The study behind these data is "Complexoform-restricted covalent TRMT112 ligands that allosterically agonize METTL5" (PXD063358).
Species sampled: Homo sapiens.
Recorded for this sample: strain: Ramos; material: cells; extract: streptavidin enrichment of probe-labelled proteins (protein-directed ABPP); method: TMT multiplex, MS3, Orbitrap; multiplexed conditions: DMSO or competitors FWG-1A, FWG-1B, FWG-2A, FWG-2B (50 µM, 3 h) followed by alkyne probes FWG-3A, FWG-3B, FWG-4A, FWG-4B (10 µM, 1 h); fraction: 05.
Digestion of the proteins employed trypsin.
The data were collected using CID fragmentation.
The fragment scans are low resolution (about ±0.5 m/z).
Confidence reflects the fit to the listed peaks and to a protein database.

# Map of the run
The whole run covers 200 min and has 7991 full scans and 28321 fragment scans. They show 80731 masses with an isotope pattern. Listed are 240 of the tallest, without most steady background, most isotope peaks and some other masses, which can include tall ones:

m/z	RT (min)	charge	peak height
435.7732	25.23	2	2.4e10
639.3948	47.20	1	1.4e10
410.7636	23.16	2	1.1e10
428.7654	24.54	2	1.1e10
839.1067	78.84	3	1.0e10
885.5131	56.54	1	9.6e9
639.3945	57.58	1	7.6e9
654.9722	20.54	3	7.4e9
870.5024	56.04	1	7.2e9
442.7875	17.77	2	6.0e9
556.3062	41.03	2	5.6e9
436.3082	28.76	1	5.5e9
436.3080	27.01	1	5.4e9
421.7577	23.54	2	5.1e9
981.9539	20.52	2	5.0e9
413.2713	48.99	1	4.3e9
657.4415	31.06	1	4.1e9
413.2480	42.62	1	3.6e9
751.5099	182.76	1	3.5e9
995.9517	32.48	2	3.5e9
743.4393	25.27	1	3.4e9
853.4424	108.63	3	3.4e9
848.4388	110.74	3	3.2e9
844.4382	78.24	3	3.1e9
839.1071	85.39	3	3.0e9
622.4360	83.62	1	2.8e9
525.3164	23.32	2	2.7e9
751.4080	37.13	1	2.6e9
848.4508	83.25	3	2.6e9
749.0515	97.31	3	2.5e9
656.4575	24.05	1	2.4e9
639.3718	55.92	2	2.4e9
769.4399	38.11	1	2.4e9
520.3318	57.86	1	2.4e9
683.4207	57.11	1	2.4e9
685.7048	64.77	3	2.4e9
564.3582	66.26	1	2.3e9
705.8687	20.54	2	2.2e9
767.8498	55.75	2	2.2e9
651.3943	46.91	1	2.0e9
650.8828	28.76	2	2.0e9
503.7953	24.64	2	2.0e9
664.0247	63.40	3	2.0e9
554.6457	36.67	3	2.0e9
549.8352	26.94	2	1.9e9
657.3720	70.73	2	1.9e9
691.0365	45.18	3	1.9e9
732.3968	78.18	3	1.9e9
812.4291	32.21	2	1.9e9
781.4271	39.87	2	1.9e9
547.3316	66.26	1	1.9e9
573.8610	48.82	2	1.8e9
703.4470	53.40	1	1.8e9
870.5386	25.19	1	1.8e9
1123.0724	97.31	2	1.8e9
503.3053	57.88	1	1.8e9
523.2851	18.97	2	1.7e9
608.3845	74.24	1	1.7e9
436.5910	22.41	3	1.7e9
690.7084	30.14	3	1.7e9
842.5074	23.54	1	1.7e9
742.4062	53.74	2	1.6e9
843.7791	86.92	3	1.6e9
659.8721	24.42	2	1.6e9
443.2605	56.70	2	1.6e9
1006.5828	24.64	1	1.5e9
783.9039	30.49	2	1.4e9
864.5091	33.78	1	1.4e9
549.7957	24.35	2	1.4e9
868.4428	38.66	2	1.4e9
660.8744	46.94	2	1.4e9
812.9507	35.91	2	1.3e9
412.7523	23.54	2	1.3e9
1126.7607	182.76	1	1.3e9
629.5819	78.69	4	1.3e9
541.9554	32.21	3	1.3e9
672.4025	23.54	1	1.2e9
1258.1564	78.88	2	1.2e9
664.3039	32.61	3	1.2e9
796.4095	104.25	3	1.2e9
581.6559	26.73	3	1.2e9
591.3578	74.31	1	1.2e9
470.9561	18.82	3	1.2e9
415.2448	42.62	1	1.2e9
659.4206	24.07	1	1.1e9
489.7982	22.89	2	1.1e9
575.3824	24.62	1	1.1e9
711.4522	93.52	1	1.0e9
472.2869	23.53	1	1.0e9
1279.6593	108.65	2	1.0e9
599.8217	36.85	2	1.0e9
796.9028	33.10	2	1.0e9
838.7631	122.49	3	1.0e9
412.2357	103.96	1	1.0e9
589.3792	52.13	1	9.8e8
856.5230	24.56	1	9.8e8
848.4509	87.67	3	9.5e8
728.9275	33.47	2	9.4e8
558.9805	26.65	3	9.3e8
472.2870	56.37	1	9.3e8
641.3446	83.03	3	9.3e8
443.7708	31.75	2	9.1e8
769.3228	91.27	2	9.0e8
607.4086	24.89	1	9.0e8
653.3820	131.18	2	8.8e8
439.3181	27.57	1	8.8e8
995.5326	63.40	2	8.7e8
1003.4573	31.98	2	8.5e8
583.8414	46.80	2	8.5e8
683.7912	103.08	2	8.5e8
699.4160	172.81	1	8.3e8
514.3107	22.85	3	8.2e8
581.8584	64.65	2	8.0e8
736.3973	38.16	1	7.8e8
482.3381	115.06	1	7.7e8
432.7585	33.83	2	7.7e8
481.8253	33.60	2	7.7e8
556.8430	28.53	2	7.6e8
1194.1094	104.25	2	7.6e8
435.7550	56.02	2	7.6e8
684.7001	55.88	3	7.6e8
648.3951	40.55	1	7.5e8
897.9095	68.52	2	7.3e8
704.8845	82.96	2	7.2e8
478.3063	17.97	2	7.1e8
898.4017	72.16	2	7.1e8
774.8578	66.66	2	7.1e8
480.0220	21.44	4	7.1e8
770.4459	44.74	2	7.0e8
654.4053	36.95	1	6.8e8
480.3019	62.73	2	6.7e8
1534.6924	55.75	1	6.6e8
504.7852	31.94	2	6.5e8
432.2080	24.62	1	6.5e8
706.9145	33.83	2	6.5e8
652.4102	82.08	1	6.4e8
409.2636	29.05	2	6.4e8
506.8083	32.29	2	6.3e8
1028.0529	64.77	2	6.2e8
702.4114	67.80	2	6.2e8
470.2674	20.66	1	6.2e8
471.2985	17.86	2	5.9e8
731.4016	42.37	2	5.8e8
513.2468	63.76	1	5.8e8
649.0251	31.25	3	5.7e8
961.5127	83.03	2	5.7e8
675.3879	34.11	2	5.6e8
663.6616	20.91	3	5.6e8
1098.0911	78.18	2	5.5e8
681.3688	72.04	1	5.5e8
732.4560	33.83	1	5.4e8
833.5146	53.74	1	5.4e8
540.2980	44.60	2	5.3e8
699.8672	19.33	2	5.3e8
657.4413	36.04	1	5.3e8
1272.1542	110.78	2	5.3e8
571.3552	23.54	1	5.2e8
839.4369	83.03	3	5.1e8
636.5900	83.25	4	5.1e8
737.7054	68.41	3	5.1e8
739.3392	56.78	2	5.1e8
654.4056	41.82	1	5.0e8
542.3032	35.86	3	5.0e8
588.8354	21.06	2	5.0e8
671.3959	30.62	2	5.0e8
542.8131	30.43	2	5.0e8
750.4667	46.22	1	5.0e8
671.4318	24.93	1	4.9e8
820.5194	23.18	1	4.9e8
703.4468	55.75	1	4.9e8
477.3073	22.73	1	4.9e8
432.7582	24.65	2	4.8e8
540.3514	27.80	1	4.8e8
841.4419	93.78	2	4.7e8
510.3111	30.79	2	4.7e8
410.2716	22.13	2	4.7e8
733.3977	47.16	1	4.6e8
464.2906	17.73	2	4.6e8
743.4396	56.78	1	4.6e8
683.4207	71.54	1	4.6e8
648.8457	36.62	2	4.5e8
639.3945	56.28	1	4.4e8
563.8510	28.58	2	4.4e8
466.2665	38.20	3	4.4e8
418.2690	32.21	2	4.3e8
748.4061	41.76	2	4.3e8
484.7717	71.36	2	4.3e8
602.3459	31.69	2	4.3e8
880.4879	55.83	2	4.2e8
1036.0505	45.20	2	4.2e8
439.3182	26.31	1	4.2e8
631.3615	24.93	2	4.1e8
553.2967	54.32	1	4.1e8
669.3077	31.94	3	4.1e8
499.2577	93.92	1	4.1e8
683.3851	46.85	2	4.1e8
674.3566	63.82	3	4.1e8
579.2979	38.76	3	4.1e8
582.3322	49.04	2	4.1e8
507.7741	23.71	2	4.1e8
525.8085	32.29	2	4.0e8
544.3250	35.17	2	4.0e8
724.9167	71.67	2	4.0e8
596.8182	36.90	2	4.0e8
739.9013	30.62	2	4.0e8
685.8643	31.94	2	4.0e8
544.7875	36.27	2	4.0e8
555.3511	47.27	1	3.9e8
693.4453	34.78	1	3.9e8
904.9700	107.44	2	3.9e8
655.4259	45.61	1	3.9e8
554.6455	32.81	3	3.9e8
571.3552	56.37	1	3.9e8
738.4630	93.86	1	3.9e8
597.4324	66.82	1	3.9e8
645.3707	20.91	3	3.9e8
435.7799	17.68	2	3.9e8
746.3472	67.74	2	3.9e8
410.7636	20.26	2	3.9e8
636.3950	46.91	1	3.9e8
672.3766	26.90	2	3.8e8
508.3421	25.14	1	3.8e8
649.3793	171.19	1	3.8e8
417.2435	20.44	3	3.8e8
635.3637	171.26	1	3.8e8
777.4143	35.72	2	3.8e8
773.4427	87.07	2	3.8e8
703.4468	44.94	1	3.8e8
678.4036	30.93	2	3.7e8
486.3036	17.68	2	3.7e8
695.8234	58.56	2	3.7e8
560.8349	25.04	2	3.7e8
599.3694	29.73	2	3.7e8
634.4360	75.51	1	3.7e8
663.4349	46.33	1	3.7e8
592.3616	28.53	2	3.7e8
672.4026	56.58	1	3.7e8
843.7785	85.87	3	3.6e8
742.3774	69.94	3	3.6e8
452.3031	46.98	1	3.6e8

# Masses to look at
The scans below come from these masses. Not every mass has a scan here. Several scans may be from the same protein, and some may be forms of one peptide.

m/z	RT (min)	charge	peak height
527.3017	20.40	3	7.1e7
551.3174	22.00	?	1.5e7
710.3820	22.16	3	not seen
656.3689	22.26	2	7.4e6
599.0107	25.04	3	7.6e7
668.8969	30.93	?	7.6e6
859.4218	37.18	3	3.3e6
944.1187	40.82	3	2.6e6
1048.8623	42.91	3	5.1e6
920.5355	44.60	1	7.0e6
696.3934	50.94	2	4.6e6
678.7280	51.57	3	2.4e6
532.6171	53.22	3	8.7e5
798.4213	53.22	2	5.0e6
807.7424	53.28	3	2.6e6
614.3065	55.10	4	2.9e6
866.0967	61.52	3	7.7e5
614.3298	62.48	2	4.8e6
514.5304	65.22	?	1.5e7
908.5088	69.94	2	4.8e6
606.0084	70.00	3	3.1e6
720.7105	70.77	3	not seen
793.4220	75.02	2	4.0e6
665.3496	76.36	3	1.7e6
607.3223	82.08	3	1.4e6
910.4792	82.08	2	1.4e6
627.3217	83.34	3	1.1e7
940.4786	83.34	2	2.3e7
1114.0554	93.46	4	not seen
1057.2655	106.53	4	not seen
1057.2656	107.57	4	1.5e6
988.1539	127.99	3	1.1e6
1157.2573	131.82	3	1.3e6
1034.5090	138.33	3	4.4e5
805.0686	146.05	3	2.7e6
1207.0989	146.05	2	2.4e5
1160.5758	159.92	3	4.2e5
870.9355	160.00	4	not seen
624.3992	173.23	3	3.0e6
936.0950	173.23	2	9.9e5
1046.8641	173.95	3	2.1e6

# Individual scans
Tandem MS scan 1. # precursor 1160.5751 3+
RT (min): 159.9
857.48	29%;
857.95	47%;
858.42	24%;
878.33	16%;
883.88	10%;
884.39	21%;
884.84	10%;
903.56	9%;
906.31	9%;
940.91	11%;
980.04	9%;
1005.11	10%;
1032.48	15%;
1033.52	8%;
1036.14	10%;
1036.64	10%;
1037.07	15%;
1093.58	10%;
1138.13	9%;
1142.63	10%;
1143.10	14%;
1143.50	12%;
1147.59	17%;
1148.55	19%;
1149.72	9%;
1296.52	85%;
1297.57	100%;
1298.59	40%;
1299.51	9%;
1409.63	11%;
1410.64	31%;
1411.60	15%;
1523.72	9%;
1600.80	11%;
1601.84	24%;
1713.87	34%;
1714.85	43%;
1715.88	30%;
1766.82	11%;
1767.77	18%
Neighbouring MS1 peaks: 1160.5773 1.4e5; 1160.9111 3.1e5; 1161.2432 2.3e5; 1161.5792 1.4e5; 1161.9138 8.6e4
Assignment: (tmtpro)-EVQLEEDPDLQLPFLLPEDGYSC(cam)DVVR
Reliability: 90%
Protein: Afadin (AFDN, P55196)
Interpreted peaks: {"1296.52": "y11", "1409.63": "y12", "1766.82": "y15", "884.39": "y15++", "940.91": "y16++", "1410.64": "y24++", "1523.72": "y26++", "903.56": "b5", "1032.48": "b6", "1147.59": "b7", "1600.80": "b11", "1713.87": "b12", "857.48": "b12++", "906.31": "b13++", "1036.14": "b15++", "1033.52": "b6 iso1", "1714.85": "b12 iso1"}

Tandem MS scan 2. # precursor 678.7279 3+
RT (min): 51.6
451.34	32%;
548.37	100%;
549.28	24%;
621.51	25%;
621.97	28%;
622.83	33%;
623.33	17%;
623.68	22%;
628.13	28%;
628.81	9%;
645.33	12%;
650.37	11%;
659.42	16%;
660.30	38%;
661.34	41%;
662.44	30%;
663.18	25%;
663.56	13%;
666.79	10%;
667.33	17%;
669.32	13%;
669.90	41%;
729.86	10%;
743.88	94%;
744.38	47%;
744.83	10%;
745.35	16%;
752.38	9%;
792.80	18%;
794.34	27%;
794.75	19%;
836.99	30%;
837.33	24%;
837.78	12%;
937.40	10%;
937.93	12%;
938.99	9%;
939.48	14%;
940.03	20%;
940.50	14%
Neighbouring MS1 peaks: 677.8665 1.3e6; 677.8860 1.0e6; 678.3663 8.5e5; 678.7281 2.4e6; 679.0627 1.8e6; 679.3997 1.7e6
Assignment: (tmtpro)-ERETVPVELEPK(tmtpro)
Reliability: 90%
Protein: OTU domain-containing protein 4 (OTUD4, Q01804)
Interpreted peaks: {"451.34": "y1", "548.37": "y2", "622.83": "b8++", "743.88": "b10++", "659.42": "y3-H2O", "549.28": "y2 iso1"}

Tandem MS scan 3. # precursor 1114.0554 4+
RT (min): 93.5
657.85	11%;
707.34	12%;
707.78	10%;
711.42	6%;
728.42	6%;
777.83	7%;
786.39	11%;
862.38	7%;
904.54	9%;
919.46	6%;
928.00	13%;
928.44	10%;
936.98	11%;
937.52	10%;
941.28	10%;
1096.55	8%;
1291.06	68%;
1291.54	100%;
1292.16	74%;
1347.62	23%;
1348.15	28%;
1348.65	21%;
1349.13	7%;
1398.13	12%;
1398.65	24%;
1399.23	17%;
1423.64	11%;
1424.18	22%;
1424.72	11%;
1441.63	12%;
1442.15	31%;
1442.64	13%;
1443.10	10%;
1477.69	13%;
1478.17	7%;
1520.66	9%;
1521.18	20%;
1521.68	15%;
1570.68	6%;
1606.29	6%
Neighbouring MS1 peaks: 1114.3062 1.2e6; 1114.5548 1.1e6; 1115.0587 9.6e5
Assignment: VK(tmtpro)EENPEIAVSASTIPEQIQSLSVHDSQGPPNANEDYR
Reliability: 60%
Close rivals: none of these (40%)
Protein: STE20/SPS1-related proline-alanine-rich protein kinase (STK39, Q9UEW8), if the peptide is right
Interpreted peaks: {"1347.62": "y12", "1291.06": "y23++", "1398.65": "y25++", "1442.15": "y26++", "1477.69": "y27++", "1521.18": "y28++", "1570.68": "y29++", "904.54": "b5", "657.85": "b9++", "707.34": "b10++", "786.39": "b12++", "936.98": "b15++"}

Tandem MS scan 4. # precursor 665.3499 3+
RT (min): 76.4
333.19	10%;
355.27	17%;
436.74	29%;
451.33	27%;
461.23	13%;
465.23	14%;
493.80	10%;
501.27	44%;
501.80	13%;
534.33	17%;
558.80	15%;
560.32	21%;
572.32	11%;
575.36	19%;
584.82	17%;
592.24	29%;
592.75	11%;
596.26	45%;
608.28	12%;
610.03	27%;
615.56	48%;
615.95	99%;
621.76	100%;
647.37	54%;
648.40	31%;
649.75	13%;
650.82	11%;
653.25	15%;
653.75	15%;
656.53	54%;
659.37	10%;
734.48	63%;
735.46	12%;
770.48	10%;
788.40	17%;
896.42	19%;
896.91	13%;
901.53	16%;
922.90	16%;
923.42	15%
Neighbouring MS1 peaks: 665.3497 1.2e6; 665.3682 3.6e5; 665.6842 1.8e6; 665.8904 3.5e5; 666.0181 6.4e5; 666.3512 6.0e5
Assignment: (tmtpro)-SAAQPIGGSLNSTTDSAL
Reliability: 60%
Close rivals: none of these (40%)
Protein: Regulator of G-protein signaling 14 (RGS14, O43566), if the peptide is right
Interpreted peaks: {"534.33": "b3", "896.42": "b16++", "659.37": "precursor-H2O+++"}

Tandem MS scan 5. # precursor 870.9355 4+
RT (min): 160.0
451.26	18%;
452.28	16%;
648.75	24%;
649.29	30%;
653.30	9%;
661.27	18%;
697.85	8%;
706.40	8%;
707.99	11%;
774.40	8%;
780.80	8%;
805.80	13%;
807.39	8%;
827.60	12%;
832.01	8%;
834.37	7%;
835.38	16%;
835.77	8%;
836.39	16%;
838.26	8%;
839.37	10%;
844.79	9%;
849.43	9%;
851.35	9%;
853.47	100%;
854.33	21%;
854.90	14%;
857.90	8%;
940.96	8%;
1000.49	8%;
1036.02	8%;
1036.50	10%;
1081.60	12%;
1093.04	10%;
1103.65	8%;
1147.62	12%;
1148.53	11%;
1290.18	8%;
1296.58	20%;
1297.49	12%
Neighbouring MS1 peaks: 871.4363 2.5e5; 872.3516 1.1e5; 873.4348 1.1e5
Assignment: (tmtpro)-EVQLEEDPDLQLPFLLPEDGYSC(cam)DVVR selected as M+1
Reliability: 90%
Protein: Afadin (AFDN, P55196)
Interpreted peaks: {"1296.58": "y11", "835.38": "y14++", "940.96": "y16++", "661.27": "b3", "774.40": "b4", "1147.62": "b7", "1036.50": "b15++", "1093.04": "b16++", "1148.53": "b7 iso1", "1297.49": "y11 iso1"}

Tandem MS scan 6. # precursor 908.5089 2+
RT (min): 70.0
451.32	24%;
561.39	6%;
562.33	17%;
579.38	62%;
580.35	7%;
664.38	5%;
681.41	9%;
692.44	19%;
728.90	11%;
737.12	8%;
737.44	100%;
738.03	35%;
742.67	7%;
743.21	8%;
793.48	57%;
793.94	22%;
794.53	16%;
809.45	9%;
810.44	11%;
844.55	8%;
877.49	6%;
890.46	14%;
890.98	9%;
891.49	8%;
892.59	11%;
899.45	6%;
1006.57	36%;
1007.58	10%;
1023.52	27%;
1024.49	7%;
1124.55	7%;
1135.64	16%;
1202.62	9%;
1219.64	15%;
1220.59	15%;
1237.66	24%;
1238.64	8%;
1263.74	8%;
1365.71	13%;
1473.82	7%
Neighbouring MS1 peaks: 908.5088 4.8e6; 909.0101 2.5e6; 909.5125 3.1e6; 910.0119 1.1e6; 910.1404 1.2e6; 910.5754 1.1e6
Assignment: DNLPLQENVTIQK(tmtpro)
Reliability: 99%
Protein: Kinesin-like protein KIF2C (KIF2C, Q99661)
Interpreted peaks: {"451.32": "y1", "579.38": "y2", "692.44": "y3", "793.48": "y4", "892.59": "y5", "1006.57": "y6", "1135.64": "y7", "1263.74": "y8", "1473.82": "y10", "737.44": "y10++", "793.94": "y11++", "681.41": "b6", "810.44": "b7", "1023.52": "b9", "1124.55": "b10", "1237.66": "b11", "1365.71": "b12", "561.39": "y2-H2O", "562.33": "y2-NH3", "664.38": "b6-NH3", "1219.64": "b11-H2O", "1220.59": "b11-NH3", "899.45": "precursor-H2O++", "580.35": "y2 iso1", "1007.58": "y6 iso1", "1024.49": "b9 iso1", "1238.64": "b11 iso1"}

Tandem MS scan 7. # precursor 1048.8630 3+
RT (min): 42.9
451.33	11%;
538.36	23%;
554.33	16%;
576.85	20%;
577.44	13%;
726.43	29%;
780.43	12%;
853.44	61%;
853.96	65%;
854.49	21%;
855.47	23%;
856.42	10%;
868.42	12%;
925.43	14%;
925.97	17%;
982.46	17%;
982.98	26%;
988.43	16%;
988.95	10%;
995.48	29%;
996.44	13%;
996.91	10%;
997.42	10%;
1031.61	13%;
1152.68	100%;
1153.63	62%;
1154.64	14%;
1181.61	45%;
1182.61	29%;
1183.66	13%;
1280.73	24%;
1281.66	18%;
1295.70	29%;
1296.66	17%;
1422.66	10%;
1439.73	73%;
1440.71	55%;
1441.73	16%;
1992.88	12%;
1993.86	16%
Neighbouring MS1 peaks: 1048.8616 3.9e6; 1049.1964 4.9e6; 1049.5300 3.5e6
Assignment: (tmtpro)-DTSATSQSVNGSPQAEQPSLESTSK(tmtpro)
Reliability: 99%
Protein: Zinc finger C3HC-type protein 1 (ZC3HC1, Q86WB0)
Interpreted peaks: {"451.33": "y1", "538.36": "y2", "726.43": "y4", "855.47": "y5", "1152.68": "y8", "576.85": "y8++", "1280.73": "y9", "853.44": "y13++", "925.97": "y15++", "982.98": "y16++", "780.43": "b5", "995.48": "b7", "1181.61": "b9", "1295.70": "b10", "1439.73": "b12", "868.42": "b15++", "1992.88": "b17", "996.91": "b17++", "1422.66": "b12-NH3", "988.43": "b17-H2O++ or b17-NH3++", "856.42": "y5 iso1", "996.44": "b7 iso1", "1153.63": "y8 iso1", "1182.61": "b9 iso1", "1281.66": "y9 iso1", "1296.66": "b10 iso1", "1440.71": "b12 iso1", "1993.86": "b17 iso1"}

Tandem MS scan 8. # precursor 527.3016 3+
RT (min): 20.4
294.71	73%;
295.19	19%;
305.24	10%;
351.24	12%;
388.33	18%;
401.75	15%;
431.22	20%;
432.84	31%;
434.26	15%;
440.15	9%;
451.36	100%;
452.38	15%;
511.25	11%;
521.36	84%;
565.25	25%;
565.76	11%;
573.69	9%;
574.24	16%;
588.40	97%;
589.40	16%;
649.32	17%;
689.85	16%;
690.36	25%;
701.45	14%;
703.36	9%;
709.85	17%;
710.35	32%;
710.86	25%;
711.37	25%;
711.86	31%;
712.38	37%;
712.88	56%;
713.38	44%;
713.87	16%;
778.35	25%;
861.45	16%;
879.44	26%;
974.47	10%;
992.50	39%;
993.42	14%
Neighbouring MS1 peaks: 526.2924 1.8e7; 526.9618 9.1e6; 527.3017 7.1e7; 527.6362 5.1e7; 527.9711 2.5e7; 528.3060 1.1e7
Assignment: (tmtpro)-ESQETLHK(tmtpro)
Reliability: 99%
Protein: Integrin alpha-L (ITGAL, P20701)
Interpreted peaks: {"451.36": "y1", "588.40": "y2", "294.71": "y2++", "701.45": "y3", "351.24": "y3++", "401.75": "y4++", "574.24": "y7++", "434.26": "b1", "649.32": "b3", "778.35": "b4", "879.44": "b5", "440.15": "b5++", "992.50": "b6", "565.25": "b7++", "861.45": "b5-H2O", "431.22": "b5-H2O++", "974.47": "b6-H2O", "452.38": "y1 iso1", "589.40": "y2 iso1", "993.42": "b6 iso1"}

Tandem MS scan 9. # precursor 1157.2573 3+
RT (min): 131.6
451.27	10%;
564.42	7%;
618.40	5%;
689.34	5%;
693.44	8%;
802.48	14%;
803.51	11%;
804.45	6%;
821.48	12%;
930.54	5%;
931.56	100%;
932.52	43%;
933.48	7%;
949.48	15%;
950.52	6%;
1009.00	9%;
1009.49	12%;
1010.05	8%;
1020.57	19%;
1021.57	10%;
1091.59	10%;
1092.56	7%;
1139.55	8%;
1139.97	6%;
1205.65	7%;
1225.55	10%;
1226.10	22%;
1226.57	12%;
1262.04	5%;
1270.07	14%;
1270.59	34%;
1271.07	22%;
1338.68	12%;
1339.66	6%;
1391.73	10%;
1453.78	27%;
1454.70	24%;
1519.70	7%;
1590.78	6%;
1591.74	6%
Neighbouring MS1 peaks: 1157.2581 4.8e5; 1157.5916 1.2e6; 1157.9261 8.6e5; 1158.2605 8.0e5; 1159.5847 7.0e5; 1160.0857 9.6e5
Assignment: (tmtpro)-ALEALEPM(ox)YDPDTLAQDANAAQQELK(tmtpro)
Reliability: 99%
Protein: General transcription factor 3C polypeptide 3 (GTF3C3, Q9Y5Q9)
Interpreted peaks: {"451.27": "y1", "564.42": "y2", "693.44": "y3", "821.48": "y4", "949.48": "y5", "1020.57": "y6", "1091.59": "y7", "1205.65": "y8", "1391.73": "y10", "1519.70": "y11", "1590.78": "y12", "1009.49": "y16++", "1270.59": "y20++", "618.40": "b3", "689.34": "b4", "802.48": "b5", "931.56": "b6", "1338.68": "b9", "1225.55": "b20++", "1453.78": "b10 or b24++", "932.52": "b6 iso1", "950.52": "y5 iso1", "1021.57": "y6 iso1", "1092.56": "y7 iso1", "1339.66": "b9 iso1", "1591.74": "y12 iso1"}

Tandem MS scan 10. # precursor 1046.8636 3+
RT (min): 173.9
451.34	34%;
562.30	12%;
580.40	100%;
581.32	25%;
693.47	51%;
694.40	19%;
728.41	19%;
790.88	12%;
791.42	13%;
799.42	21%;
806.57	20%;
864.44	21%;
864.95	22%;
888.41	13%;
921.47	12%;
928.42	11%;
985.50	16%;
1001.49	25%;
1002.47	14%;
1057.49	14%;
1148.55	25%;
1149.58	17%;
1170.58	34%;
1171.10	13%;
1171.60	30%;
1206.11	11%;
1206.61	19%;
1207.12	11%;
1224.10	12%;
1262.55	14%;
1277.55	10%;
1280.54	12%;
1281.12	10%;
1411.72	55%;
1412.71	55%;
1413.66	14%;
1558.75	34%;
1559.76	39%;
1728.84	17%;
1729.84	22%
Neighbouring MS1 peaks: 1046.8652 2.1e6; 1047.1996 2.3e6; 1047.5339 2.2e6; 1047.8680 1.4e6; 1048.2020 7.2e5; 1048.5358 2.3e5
Assignment: (ac)-SASAQQLAEELQIFGLDC(cam)EEALIEK(tmtpro)
Reliability: 99%
Protein: DNA polymerase alpha subunit B (POLA2, Q14181)
Interpreted peaks: {"451.34": "y1", "580.40": "y2", "693.47": "y3", "806.57": "y4", "790.88": "y11++", "864.44": "y12++", "921.47": "y13++", "985.50": "y14++", "1171.10": "y17++", "1206.61": "y18++", "1262.55": "y19++", "728.41": "b7", "799.42": "b8", "928.42": "b9", "1057.49": "b10", "1411.72": "b13", "1558.75": "b14", "1728.84": "b16", "562.30": "y2-H2O", "1280.54": "b23++ or b12-H2O", "581.32": "y2 iso1", "694.40": "y3 iso1", "1412.71": "b13 iso1", "1559.76": "b14 iso1", "1729.84": "b16 iso1"}

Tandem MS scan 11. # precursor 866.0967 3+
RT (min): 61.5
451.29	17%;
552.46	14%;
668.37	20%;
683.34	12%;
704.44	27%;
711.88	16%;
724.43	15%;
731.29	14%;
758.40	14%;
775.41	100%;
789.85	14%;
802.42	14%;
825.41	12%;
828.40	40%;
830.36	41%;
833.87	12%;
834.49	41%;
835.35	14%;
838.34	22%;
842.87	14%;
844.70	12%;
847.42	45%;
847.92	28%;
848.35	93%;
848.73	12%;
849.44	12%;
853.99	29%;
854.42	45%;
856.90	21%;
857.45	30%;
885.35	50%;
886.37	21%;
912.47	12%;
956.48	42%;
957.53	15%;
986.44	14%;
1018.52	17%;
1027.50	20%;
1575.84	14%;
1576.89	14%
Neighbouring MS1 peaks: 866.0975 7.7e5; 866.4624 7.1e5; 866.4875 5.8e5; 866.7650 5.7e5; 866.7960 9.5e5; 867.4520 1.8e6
Assignment: (tmtpro)-M(ox)VLAVSDGELSSTTGPQGQGEGR
Reliability: 90%
Protein: Regulator of G-protein signaling 14 (RGS14, O43566)
Interpreted peaks: {"731.29": "y7", "828.40": "y8", "885.35": "y9", "986.44": "y10", "838.34": "y17++", "834.49": "b5", "668.37": "b10++", "711.88": "b11++", "856.90": "b14++", "1018.52": "b7-H2O", "847.42": "b14-H2O++", "835.35": "b5 iso1", "886.37": "y9 iso1"}

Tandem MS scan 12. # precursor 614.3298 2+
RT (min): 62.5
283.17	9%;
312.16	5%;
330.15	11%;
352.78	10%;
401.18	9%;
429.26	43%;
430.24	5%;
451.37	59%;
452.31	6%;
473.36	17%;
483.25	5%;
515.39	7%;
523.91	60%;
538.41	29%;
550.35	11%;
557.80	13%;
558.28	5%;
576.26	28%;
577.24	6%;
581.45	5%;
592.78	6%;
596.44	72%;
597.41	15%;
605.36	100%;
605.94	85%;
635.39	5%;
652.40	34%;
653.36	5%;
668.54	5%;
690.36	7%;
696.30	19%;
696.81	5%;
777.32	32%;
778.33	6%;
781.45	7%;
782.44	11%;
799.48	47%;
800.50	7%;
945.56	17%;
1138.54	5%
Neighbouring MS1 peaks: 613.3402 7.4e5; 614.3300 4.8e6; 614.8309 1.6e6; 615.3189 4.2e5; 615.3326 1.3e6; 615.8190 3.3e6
Assignment: (ac)-ATDVFNSK(tmtpro)
Reliability: 99%
Protein: Tumor necrosis factor alpha-induced protein 8 (TNFAIP8, O95379)
Interpreted peaks: {"451.37": "y1", "538.41": "y2", "652.40": "y3", "799.48": "y4", "557.80": "y7++", "330.15": "b3", "429.26": "b4", "576.26": "b5", "690.36": "b6", "777.32": "b7", "635.39": "y3-NH3", "781.45": "y4-H2O", "782.44": "y4-NH3", "312.16": "b3-H2O", "558.28": "b5-H2O", "401.18": "a4", "605.36": "precursor-H2O++", "430.24": "b4 iso1", "452.31": "y1 iso1", "577.24": "b5 iso1", "653.36": "y3 iso1", "778.33": "b7 iso1", "800.50": "y4 iso1"}

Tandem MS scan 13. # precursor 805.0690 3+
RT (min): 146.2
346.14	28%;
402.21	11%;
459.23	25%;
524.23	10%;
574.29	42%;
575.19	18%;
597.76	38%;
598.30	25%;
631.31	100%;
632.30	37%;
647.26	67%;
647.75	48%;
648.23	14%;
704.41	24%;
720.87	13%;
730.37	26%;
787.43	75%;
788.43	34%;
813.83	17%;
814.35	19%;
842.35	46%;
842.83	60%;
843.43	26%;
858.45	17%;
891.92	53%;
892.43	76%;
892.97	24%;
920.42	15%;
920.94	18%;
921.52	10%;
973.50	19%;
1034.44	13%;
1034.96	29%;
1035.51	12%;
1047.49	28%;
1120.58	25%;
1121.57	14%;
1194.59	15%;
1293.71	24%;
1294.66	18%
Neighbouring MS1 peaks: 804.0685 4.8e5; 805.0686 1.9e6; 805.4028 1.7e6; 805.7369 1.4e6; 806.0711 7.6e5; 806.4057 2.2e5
Assignment: (tmtpro)-DGNLVEDFVFDAGVGDIGNR
Reliability: 99%
Protein: L-2-hydroxyglutarate dehydrogenase, mitochondrial (L2HGDH, Q9H9P8)
Interpreted peaks: {"346.14": "y3", "459.23": "y4", "574.29": "y5", "631.31": "y6", "730.37": "y7", "787.43": "y8", "858.45": "y9", "973.50": "y10", "1120.58": "y11", "704.41": "b4", "402.21": "b5++", "1047.49": "b7", "524.23": "b7++", "1194.59": "b8", "597.76": "b8++", "1293.71": "b9", "720.87": "b10++", "814.35": "b12++", "842.83": "b13++", "892.43": "b14++", "920.94": "b15++", "1034.96": "b17++", "575.19": "y5 iso1", "632.30": "y6 iso1", "788.43": "y8 iso1", "1121.57": "y11 iso1", "1294.66": "b9 iso1"}

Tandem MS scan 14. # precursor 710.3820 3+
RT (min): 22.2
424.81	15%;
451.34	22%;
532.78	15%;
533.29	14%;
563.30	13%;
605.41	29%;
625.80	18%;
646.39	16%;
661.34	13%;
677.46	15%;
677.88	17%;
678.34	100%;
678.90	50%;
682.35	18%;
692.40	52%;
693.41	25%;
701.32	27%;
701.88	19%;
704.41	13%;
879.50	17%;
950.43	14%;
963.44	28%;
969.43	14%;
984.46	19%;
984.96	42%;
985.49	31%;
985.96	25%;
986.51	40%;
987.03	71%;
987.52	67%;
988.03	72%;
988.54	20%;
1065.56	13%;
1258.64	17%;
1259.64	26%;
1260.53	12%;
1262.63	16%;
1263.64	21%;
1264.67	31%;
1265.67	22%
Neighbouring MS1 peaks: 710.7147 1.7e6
Assignment: (tmtpro)-SLGSTEGESESRPGK(tmtpro)
Reliability: 90%
Protein: Regulator of G-protein signaling 14 (RGS14, O43566)
Interpreted peaks: {"451.34": "y1", "605.41": "y3", "424.81": "y5++", "532.78": "y7++", "625.80": "y9++", "879.50": "b6", "1065.56": "b8", "1263.64": "b10-H2O", "704.41": "precursor-H2O+++"}

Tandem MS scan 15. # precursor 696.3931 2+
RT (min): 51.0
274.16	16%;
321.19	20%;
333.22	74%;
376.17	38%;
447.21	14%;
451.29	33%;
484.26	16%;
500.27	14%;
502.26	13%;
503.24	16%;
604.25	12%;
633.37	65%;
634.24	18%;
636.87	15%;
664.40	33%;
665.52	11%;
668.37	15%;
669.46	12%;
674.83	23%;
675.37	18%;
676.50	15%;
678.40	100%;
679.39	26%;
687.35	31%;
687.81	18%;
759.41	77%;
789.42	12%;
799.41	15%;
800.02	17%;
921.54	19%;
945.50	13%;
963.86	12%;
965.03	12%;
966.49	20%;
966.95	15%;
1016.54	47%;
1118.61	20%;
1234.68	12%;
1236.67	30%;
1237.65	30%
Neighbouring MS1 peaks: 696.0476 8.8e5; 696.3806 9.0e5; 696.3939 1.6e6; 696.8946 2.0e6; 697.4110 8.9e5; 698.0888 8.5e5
Assignment: (tmtpro)-AAADGVLSEVR
Reliability: 99%
Protein: Programmed cell death protein 7 (PDCD7, Q8N8D1)
Interpreted peaks: {"274.16": "y2", "759.41": "y7", "945.50": "y9", "1016.54": "y10", "376.17": "b1", "447.21": "b2", "633.37": "b4", "789.42": "b6", "1118.61": "b9", "500.27": "b3-H2O", "687.35": "precursor-H2O++", "634.24": "b4 iso1"}

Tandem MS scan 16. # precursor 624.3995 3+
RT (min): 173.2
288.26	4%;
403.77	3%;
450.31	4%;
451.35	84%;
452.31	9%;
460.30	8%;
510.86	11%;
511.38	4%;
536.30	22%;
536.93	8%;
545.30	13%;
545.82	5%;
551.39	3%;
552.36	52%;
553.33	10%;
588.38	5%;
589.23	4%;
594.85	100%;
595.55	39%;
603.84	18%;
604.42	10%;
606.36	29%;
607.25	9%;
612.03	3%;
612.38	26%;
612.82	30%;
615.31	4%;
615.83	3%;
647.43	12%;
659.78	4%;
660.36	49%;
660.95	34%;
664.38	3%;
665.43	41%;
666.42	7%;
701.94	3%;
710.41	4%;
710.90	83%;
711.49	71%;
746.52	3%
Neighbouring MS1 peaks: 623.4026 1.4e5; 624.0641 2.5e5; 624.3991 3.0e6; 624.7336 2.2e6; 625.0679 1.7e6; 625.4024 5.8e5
Assignment: (tmtpro)-AIFAVLTSVLTK(tmtpro)
Reliability: 90%
Protein: General transcription factor 3C polypeptide 3 (GTF3C3, Q9Y5Q9)
Interpreted peaks: {"451.35": "y1", "552.36": "y2", "665.43": "y3", "460.30": "b6++", "510.86": "b7++", "603.84": "b9++", "660.36": "b10++", "710.90": "b11++", "647.43": "y3-H2O", "746.52": "y4-H2O", "545.30": "b8-H2O++", "594.85": "b9-H2O++", "701.94": "b11-H2O++", "452.31": "y1 iso1", "553.33": "y2 iso1", "666.42": "y3 iso1"}

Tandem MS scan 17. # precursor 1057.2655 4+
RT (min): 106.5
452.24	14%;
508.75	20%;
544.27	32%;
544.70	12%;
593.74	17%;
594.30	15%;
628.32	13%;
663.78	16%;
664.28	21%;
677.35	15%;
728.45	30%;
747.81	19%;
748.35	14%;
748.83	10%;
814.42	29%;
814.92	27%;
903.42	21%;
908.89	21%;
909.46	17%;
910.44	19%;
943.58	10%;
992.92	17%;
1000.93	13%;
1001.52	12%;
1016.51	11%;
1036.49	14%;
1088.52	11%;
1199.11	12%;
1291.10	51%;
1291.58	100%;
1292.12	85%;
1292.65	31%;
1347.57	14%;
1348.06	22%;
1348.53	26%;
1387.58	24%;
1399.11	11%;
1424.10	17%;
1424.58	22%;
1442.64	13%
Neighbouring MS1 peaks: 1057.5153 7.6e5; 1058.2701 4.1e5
Assignment: (tmtpro)-EENPEIAVSASTIPEQIQSLSVHDSQGPPNANEDYR
Reliability: 60%
Close rivals: none of these (40%)
Protein: STE20/SPS1-related proline-alanine-rich protein kinase (STK39, Q9UEW8), if the peptide is right
Interpreted peaks: {"1347.57": "y12", "1291.58": "y23++", "1348.06": "y24++", "677.35": "b3", "903.42": "b5", "1016.51": "b6", "544.27": "b7++"}

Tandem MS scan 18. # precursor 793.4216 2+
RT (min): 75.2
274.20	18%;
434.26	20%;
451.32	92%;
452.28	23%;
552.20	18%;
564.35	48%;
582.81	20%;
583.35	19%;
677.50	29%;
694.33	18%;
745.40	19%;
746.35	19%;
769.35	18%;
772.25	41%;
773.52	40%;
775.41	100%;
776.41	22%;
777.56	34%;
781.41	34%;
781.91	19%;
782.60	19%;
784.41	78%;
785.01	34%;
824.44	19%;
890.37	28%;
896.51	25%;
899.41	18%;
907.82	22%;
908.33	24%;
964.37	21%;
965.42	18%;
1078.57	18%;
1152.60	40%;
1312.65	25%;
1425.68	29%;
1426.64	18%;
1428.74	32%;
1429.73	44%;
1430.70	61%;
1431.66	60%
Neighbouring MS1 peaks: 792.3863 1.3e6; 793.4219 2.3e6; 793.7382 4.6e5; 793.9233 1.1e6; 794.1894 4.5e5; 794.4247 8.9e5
Assignment: (tmtpro)-ESFEVSLSEVR
Reliability: 90%
Protein: Isoform 2 of HBS1-like protein (HBS1L, Q9Y450-2)
Interpreted peaks: {"274.20": "y2", "1152.60": "y10", "434.26": "b1", "896.51": "b5", "1312.65": "b9", "1078.57": "b7-H2O", "769.35": "a4", "784.41": "precursor-H2O++"}

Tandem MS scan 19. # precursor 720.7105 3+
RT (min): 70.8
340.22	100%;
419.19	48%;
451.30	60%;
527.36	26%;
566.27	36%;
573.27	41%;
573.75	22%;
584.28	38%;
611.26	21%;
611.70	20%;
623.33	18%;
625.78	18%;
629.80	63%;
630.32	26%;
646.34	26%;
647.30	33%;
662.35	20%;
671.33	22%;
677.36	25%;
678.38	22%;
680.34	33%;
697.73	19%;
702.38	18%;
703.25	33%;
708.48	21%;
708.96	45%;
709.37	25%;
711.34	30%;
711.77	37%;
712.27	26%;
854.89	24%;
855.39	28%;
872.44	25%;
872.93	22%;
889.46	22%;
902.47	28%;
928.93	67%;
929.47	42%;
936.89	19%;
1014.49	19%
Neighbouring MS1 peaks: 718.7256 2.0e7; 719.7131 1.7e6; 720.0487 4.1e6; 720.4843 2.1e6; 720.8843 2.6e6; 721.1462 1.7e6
Assignment: (tmtpro)-VEIDQQQLTQQQLNGN
Reliability: 60%
Close rivals: none of these (40%)
Protein: PHD finger protein 6 (PHF6, Q8IWS0), if the peptide is right
Interpreted peaks: {"902.47": "y8", "646.34": "b3", "889.46": "b5", "629.80": "b8++", "680.34": "b9++", "872.93": "b12++", "928.93": "b13++", "1014.49": "b15++", "671.33": "b9-H2O++"}

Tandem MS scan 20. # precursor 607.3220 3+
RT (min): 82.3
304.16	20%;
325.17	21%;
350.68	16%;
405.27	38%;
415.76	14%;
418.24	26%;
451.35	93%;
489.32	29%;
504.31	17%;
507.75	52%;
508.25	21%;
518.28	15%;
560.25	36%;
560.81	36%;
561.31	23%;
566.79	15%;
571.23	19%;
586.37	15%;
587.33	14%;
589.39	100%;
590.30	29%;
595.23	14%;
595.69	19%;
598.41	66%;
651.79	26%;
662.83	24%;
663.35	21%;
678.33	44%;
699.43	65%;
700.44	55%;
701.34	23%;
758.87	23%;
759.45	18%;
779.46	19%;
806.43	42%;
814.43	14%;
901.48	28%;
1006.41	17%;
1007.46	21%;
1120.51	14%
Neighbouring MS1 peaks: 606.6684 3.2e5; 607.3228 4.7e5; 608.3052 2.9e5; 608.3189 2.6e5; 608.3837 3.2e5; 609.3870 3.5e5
Assignment: (tmtpro)-LPEGEALQC(cam)LTER
Reliability: 99%
Protein: Lysine-specific demethylase 5C (KDM5C, P41229) (or a close relative)
Interpreted peaks: {"304.16": "y2", "405.27": "y3", "518.28": "y4", "678.33": "y5", "806.43": "y6", "560.25": "y9++", "418.24": "b1", "415.76": "b5++", "901.48": "b6", "451.35": "b6++", "507.75": "b7++", "651.79": "b9++", "758.87": "b11++", "699.43": "b10-H2O++", "814.43": "b12-H2O++"}

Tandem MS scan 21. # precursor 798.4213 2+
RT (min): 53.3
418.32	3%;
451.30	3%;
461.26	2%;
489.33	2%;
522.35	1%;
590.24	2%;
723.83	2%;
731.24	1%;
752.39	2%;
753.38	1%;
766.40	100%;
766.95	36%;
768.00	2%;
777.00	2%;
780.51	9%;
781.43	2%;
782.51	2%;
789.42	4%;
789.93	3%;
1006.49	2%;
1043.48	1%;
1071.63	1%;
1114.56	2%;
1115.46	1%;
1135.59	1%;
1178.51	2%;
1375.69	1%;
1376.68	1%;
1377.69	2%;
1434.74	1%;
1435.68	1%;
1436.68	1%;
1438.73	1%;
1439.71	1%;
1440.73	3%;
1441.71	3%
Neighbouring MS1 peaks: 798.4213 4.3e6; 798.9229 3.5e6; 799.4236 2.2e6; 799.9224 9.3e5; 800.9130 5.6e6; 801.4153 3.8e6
Assignment: (tmtpro)-LAM(ox)QLEEQASR
Reliability: 90%
Protein: Kinesin-like protein KIF2C (KIF2C, Q99661)
Interpreted peaks: {"590.24": "y5", "1178.51": "y10", "418.32": "b1", "1006.49": "b6", "1135.59": "b7", "789.42": "precursor-H2O++"}

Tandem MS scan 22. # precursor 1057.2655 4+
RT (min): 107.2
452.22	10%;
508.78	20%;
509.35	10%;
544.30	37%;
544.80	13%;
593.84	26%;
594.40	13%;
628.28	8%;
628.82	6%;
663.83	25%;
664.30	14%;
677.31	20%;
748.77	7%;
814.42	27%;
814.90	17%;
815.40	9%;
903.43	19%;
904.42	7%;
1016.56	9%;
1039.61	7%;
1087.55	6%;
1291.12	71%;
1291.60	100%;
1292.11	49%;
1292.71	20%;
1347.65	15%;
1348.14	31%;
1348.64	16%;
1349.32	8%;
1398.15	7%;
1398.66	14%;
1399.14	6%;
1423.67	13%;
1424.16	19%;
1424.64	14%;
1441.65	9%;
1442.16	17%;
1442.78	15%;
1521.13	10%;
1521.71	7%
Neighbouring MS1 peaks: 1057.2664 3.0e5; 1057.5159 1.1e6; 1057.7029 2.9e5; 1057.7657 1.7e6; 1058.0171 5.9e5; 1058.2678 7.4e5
Assignment: (tmtpro)-EENPEIAVSASTIPEQIQSLSVHDSQGPPNANEDYR
Reliability: 90%
Protein: STE20/SPS1-related proline-alanine-rich protein kinase (STK39, Q9UEW8)
Interpreted peaks: {"1291.12": "y23++", "1398.66": "y25++", "1442.16": "y26++", "1521.13": "y28++", "677.31": "b3", "903.43": "b5", "452.22": "b5++", "1016.56": "b6", "508.78": "b6++", "1087.55": "b7", "544.30": "b7++", "593.84": "b8++", "1347.65": "y12 or y24++", "904.42": "b5 iso1"}

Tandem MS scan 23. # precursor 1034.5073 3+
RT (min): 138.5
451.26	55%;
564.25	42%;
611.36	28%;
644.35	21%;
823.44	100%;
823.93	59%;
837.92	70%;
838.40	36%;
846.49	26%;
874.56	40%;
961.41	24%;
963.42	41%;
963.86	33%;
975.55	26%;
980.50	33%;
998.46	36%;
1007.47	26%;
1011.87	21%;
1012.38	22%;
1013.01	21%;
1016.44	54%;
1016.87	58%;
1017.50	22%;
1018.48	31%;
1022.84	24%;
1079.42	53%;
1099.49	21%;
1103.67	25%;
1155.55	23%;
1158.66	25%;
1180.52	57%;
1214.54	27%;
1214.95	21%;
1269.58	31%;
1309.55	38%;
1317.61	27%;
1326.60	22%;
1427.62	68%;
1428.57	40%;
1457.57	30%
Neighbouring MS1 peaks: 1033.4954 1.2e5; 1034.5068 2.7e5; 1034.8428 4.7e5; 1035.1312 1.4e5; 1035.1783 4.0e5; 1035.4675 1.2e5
Assignment: (tmtpro)-ELLTLTQGEENLFETGDDEVIEM(ox)R
Reliability: 90%
Protein: NEDD4-binding protein 1 (N4BP1, O75113)
Interpreted peaks: {"451.26": "y3", "564.25": "y4", "1079.42": "y9", "1180.52": "y10", "1309.55": "y11", "874.56": "b5", "975.55": "b6", "1103.67": "b7", "823.44": "b12++", "961.41": "b14++", "1012.38": "b15++", "1155.55": "b18++", "1269.58": "b20++", "846.49": "a5", "1317.61": "b21-H2O++ or b21-NH3++", "1326.60": "b21++ or y23-NH3++"}

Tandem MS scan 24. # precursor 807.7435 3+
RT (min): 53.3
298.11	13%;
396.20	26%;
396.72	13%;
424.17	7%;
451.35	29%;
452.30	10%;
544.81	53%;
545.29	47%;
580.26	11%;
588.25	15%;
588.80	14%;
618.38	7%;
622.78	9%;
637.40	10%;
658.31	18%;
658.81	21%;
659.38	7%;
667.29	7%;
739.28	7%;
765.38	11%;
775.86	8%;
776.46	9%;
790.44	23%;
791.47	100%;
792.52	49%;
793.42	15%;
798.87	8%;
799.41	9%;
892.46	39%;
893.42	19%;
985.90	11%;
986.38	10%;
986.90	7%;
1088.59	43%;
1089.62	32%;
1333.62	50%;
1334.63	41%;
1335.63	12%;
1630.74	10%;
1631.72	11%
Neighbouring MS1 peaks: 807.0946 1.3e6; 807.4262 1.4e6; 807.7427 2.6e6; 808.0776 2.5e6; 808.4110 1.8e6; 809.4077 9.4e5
Assignment: (tmtpro)-ENGGTEPDASAPAEPGWK(tmtpro)
Reliability: 90%
Protein: Zinc finger C3HC-type protein 1 (ZC3HC1, Q86WB0)
Interpreted peaks: {"451.35": "y1", "637.40": "y2", "791.47": "y4", "396.20": "y4++", "1088.59": "y7", "544.81": "y7++", "765.38": "y12++", "892.46": "b6", "1333.62": "b11", "667.29": "b11++", "1630.74": "b14", "622.78": "b10-H2O++", "658.31": "b11-H2O++", "588.25": "b9++ or b3-NH3", "452.30": "y1 iso1", "792.52": "y4 iso1", "893.42": "b6 iso1", "1089.62": "y7 iso1", "1334.63": "b11 iso1", "1631.72": "b14 iso1"}

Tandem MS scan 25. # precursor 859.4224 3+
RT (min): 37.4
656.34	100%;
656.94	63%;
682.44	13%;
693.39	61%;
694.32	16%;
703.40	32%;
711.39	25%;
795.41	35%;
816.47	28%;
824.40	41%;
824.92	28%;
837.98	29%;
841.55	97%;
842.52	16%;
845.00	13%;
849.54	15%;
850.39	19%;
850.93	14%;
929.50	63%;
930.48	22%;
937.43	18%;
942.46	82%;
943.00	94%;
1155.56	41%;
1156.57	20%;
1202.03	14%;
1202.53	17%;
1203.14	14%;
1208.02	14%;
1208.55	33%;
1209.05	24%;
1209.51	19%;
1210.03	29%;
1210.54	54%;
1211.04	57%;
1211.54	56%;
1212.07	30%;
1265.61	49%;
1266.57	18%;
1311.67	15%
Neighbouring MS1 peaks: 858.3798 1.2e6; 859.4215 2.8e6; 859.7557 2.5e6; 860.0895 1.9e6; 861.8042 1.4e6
Assignment: (tmtpro)-SWDSSSPVDRPEPEAASPTTR
Reliability: 90%
Protein: Zinc finger C3HC-type protein 1 (ZC3HC1, Q86WB0)
Interpreted peaks: {"703.40": "y7", "929.50": "y9", "1155.56": "y11", "1311.67": "y12", "656.34": "y12++", "942.46": "y18++", "693.39": "b3", "1265.61": "b9", "711.39": "b10++", "824.40": "b12++", "937.43": "b14++", "1202.03": "b20++", "694.32": "b3 iso1", "930.48": "y9 iso1", "1156.57": "y11 iso1", "1266.57": "b9 iso1"}

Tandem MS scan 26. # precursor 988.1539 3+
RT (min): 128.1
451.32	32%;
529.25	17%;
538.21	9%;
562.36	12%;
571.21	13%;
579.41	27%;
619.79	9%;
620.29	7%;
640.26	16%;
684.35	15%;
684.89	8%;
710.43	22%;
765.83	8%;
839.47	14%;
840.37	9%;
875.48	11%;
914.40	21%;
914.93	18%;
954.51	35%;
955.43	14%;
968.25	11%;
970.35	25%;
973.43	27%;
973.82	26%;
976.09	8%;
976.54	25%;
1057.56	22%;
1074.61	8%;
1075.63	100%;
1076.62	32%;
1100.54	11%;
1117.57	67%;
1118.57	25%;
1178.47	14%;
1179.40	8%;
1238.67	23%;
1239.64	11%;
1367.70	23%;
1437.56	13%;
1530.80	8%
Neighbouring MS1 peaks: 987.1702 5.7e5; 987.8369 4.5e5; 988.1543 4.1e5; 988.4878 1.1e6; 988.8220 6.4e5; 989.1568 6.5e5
Assignment: (tmtpro)-ALAEDATVYEYDSIYDEMQK(tmtpro)
Reliability: 99%
Protein: Nuclear speckle splicing regulatory protein 1 (NSRP1, Q9H0G5)
Interpreted peaks: {"451.32": "y1", "579.41": "y2", "710.43": "y3", "839.47": "y4", "954.51": "y5", "1117.57": "y6", "875.48": "b6", "976.54": "b7", "1075.63": "b8", "1238.67": "b9", "620.29": "b9++", "1367.70": "b10", "684.35": "b10++", "1530.80": "b11", "765.83": "b11++", "562.36": "y2-NH3", "1100.54": "y6-NH3", "1057.56": "b8-H2O", "914.40": "b14-H2O++", "840.37": "y4 iso1", "955.43": "y5 iso1", "1076.62": "b8 iso1", "1118.57": "y6 iso1", "1239.64": "b9 iso1"}

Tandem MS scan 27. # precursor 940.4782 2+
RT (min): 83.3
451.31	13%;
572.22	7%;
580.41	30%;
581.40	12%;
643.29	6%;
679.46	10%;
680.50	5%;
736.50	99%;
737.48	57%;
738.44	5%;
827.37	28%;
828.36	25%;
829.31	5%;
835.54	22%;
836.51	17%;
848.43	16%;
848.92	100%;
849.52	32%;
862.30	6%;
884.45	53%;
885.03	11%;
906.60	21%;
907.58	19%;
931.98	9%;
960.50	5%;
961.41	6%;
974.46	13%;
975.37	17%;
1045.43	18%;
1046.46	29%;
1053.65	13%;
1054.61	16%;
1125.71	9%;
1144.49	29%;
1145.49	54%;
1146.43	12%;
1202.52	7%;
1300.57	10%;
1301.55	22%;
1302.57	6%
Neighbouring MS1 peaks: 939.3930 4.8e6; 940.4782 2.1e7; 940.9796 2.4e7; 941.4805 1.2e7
Assignment: (ac)-AAPC(cam)EGQAFAVGVEK(tmtpro)
Reliability: 99%
Protein: Zinc finger C3HC-type protein 1 (ZC3HC1, Q86WB0)
Interpreted peaks: {"451.31": "y1", "580.41": "y2", "679.46": "y3", "736.50": "y4", "835.54": "y5", "906.60": "y6", "1053.65": "y7", "848.92": "y13++", "884.45": "y14++", "827.37": "b8", "974.46": "b9", "1045.43": "b10", "1144.49": "b11", "1300.57": "b13", "581.40": "y2 iso1", "680.50": "y3 iso1", "737.48": "y4 iso1"}

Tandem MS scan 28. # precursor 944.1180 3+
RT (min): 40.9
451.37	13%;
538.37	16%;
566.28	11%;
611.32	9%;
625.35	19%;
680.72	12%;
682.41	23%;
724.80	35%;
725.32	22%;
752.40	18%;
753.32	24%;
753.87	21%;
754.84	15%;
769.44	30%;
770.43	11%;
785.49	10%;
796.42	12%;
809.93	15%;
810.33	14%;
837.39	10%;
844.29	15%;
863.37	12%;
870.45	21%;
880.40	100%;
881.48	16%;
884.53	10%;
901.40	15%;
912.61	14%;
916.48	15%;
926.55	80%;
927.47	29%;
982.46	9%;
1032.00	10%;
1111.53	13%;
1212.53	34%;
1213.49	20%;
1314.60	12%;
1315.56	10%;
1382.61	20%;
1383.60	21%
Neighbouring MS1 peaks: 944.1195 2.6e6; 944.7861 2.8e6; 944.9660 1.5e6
Assignment: VEHNQSYSQAGITETEWTSGSSK(tmtpro)
Reliability: 90%
Protein: Lamina-associated polypeptide 2, isoforms beta/gamma (TMPO, P42167)
Interpreted peaks: {"451.37": "y1", "538.37": "y2", "625.35": "y3", "682.41": "y4", "769.44": "y5", "870.45": "y6", "844.29": "y13++", "1314.60": "b12", "752.40": "y5-NH3", "770.43": "y5 iso1", "1315.56": "b12 iso1"}

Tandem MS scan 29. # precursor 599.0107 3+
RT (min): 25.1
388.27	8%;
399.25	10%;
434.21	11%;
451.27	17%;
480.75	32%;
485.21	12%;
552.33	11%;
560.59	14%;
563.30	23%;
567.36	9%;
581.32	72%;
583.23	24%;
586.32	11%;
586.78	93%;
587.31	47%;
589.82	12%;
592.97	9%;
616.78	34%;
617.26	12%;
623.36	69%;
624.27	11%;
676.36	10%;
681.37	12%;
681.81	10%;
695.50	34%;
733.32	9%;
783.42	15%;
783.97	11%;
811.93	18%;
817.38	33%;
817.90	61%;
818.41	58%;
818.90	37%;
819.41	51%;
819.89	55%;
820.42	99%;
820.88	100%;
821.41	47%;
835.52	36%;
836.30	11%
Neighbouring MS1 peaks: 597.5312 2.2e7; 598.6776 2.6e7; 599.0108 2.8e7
Assignment: (tmtpro)-EELGARPDATK(tmtpro)
Reliability: 99%
Protein: Integrin alpha-L (ITGAL, P20701)
Interpreted peaks: {"451.27": "y1", "552.33": "y2", "623.36": "y3", "835.52": "y5", "560.59": "y8++", "616.78": "y9++", "681.37": "y10++", "434.21": "b1", "563.30": "b2", "676.36": "b3", "733.32": "b4", "480.75": "b6++", "586.78": "b8++", "624.27": "y3 iso1"}

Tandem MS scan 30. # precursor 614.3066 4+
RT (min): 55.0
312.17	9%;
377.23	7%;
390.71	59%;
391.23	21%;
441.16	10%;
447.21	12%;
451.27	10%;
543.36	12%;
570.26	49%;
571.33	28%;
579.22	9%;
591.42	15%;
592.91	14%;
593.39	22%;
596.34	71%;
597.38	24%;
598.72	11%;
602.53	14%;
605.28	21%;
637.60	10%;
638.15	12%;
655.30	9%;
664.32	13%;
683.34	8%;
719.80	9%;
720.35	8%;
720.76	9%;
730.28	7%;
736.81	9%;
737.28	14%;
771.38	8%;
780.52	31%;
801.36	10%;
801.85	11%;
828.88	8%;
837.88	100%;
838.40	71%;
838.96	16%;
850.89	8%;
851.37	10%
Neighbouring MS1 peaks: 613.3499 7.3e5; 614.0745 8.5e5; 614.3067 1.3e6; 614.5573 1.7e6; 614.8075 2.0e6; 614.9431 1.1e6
Assignment: (tmtpro)-ATLEC(cam)HPLTMTDPIEEHR
Reliability: 90%
Protein: Kinesin-like protein KIF2C (KIF2C, Q99661)
Interpreted peaks: {"312.17": "y2", "441.16": "y3", "570.26": "y4", "683.34": "y5", "390.71": "y6++", "719.80": "y12++", "664.32": "b9++", "730.28": "b10++", "837.88": "b12++", "771.38": "b11-H2O++", "780.52": "y6 or b11++"}

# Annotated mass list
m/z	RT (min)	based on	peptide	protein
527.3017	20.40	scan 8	(tmtpro)-ESQETLHK(tmtpro)	ITGAL
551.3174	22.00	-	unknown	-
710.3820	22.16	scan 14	(tmtpro)-SLGSTEGESESRPGK(tmtpro)	RGS14
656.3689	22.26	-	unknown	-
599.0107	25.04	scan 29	(tmtpro)-EELGARPDATK(tmtpro)	ITGAL
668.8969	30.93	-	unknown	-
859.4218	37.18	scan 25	(tmtpro)-SWDSSSPVDRPEPEAASPTTR	ZC3HC1
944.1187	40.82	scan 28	VEHNQSYSQAGITETEWTSGSSK(tmtpro)	TMPO
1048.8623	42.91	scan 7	(tmtpro)-DTSATSQSVNGSPQAEQPSLESTSK(tmtpro)	ZC3HC1
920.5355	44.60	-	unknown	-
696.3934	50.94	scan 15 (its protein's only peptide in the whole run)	(tmtpro)-AAADGVLSEVR	PDCD7 (rests on one peptide)
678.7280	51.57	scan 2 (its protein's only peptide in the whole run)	(tmtpro)-ERETVPVELEPK(tmtpro)	OTUD4 (rests on one peptide)
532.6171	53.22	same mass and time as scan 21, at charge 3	(tmtpro)-LAM(ox)QLEEQASR	KIF2C
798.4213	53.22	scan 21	(tmtpro)-LAM(ox)QLEEQASR	KIF2C
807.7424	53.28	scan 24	(tmtpro)-ENGGTEPDASAPAEPGWK(tmtpro)	ZC3HC1
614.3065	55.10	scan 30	(tmtpro)-ATLEC(cam)HPLTMTDPIEEHR	KIF2C
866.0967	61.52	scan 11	(tmtpro)-M(ox)VLAVSDGELSSTTGPQGQGEGR	RGS14
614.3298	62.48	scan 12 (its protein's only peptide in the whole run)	(ac)-ATDVFNSK(tmtpro)	TNFAIP8 (rests on one peptide)
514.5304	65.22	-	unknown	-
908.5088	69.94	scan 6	DNLPLQENVTIQK(tmtpro)	KIF2C
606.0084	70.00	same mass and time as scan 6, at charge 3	DNLPLQENVTIQK(tmtpro)	KIF2C
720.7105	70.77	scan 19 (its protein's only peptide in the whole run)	(tmtpro)-VEIDQQQLTQQQLNGN (uncertain)	PHF6, if the peptide is right (rests on one peptide)
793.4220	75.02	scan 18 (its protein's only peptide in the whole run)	(tmtpro)-ESFEVSLSEVR	HBS1L (rests on one peptide)
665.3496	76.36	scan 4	(tmtpro)-SAAQPIGGSLNSTTDSAL (uncertain)	RGS14, if the peptide is right
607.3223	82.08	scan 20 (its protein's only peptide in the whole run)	(tmtpro)-LPEGEALQC(cam)LTER	KDM5C (or a close relative) (rests on one peptide)
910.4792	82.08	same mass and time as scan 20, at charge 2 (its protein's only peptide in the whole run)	(tmtpro)-LPEGEALQC(cam)LTER	KDM5C (or a close relative) (rests on one peptide)
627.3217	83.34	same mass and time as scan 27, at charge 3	(ac)-AAPC(cam)EGQAFAVGVEK(tmtpro)	ZC3HC1
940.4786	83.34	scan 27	(ac)-AAPC(cam)EGQAFAVGVEK(tmtpro)	ZC3HC1
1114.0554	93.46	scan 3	VK(tmtpro)EENPEIAVSASTIPEQIQSLSVHDSQGPPNANEDYR (uncertain)	STK39, if the peptide is right
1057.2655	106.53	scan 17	(tmtpro)-EENPEIAVSASTIPEQIQSLSVHDSQGPPNANEDYR (uncertain)	STK39, if the peptide is right
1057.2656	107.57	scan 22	(tmtpro)-EENPEIAVSASTIPEQIQSLSVHDSQGPPNANEDYR	STK39
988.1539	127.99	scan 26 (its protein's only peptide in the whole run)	(tmtpro)-ALAEDATVYEYDSIYDEMQK(tmtpro)	NSRP1 (rests on one peptide)
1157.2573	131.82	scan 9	(tmtpro)-ALEALEPM(ox)YDPDTLAQDANAAQQELK(tmtpro)	GTF3C3
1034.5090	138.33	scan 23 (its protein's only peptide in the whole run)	(tmtpro)-ELLTLTQGEENLFETGDDEVIEM(ox)R	N4BP1 (rests on one peptide)
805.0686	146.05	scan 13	(tmtpro)-DGNLVEDFVFDAGVGDIGNR	L2HGDH
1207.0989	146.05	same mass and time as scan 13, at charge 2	(tmtpro)-DGNLVEDFVFDAGVGDIGNR	L2HGDH
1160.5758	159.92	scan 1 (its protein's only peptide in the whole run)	(tmtpro)-EVQLEEDPDLQLPFLLPEDGYSC(cam)DVVR	AFDN (rests on one peptide)
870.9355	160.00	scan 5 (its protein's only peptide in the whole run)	(tmtpro)-EVQLEEDPDLQLPFLLPEDGYSC(cam)DVVR selected as M+1	AFDN (rests on one peptide)
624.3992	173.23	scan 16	(tmtpro)-AIFAVLTSVLTK(tmtpro)	GTF3C3
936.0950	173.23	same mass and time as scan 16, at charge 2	(tmtpro)-AIFAVLTSVLTK(tmtpro)	GTF3C3
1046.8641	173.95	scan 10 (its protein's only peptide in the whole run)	(ac)-SASAQQLAEELQIFGLDC(cam)EEALIEK(tmtpro)	POLA2 (rests on one peptide)

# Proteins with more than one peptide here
- Scans 6, 21 and 30: 3 peptides of Kinesin-like protein KIF2C (KIF2C, Q99661). These scans cover residues 78-90, 241-258 and 706-716 of its 725 residues.
- Scans 7, 24, 25 and 27: 4 peptides of Zinc finger C3HC-type protein 1 (ZC3HC1, Q86WB0). These scans cover residues 2-16, 51-75, 354-374 and 442-459 of its 502 residues.
- Scans 8 and 29: 2 peptides of Integrin alpha-L (ITGAL, P20701). These scans cover residues 247-257 and 294-301 of its 1170 residues.
- Scans 9 and 16: 2 peptides of General transcription factor 3C polypeptide 3 (GTF3C3, Q9Y5Q9). These scans cover residues 509-534 and 611-622 of its 886 residues.
- Scans 11 and 14: 2 peptides of Regulator of G-protein signaling 14 (RGS14, O43566). These scans cover residues 15-37 and 288-302 of its 566 residues. Scan 4 may belong here too.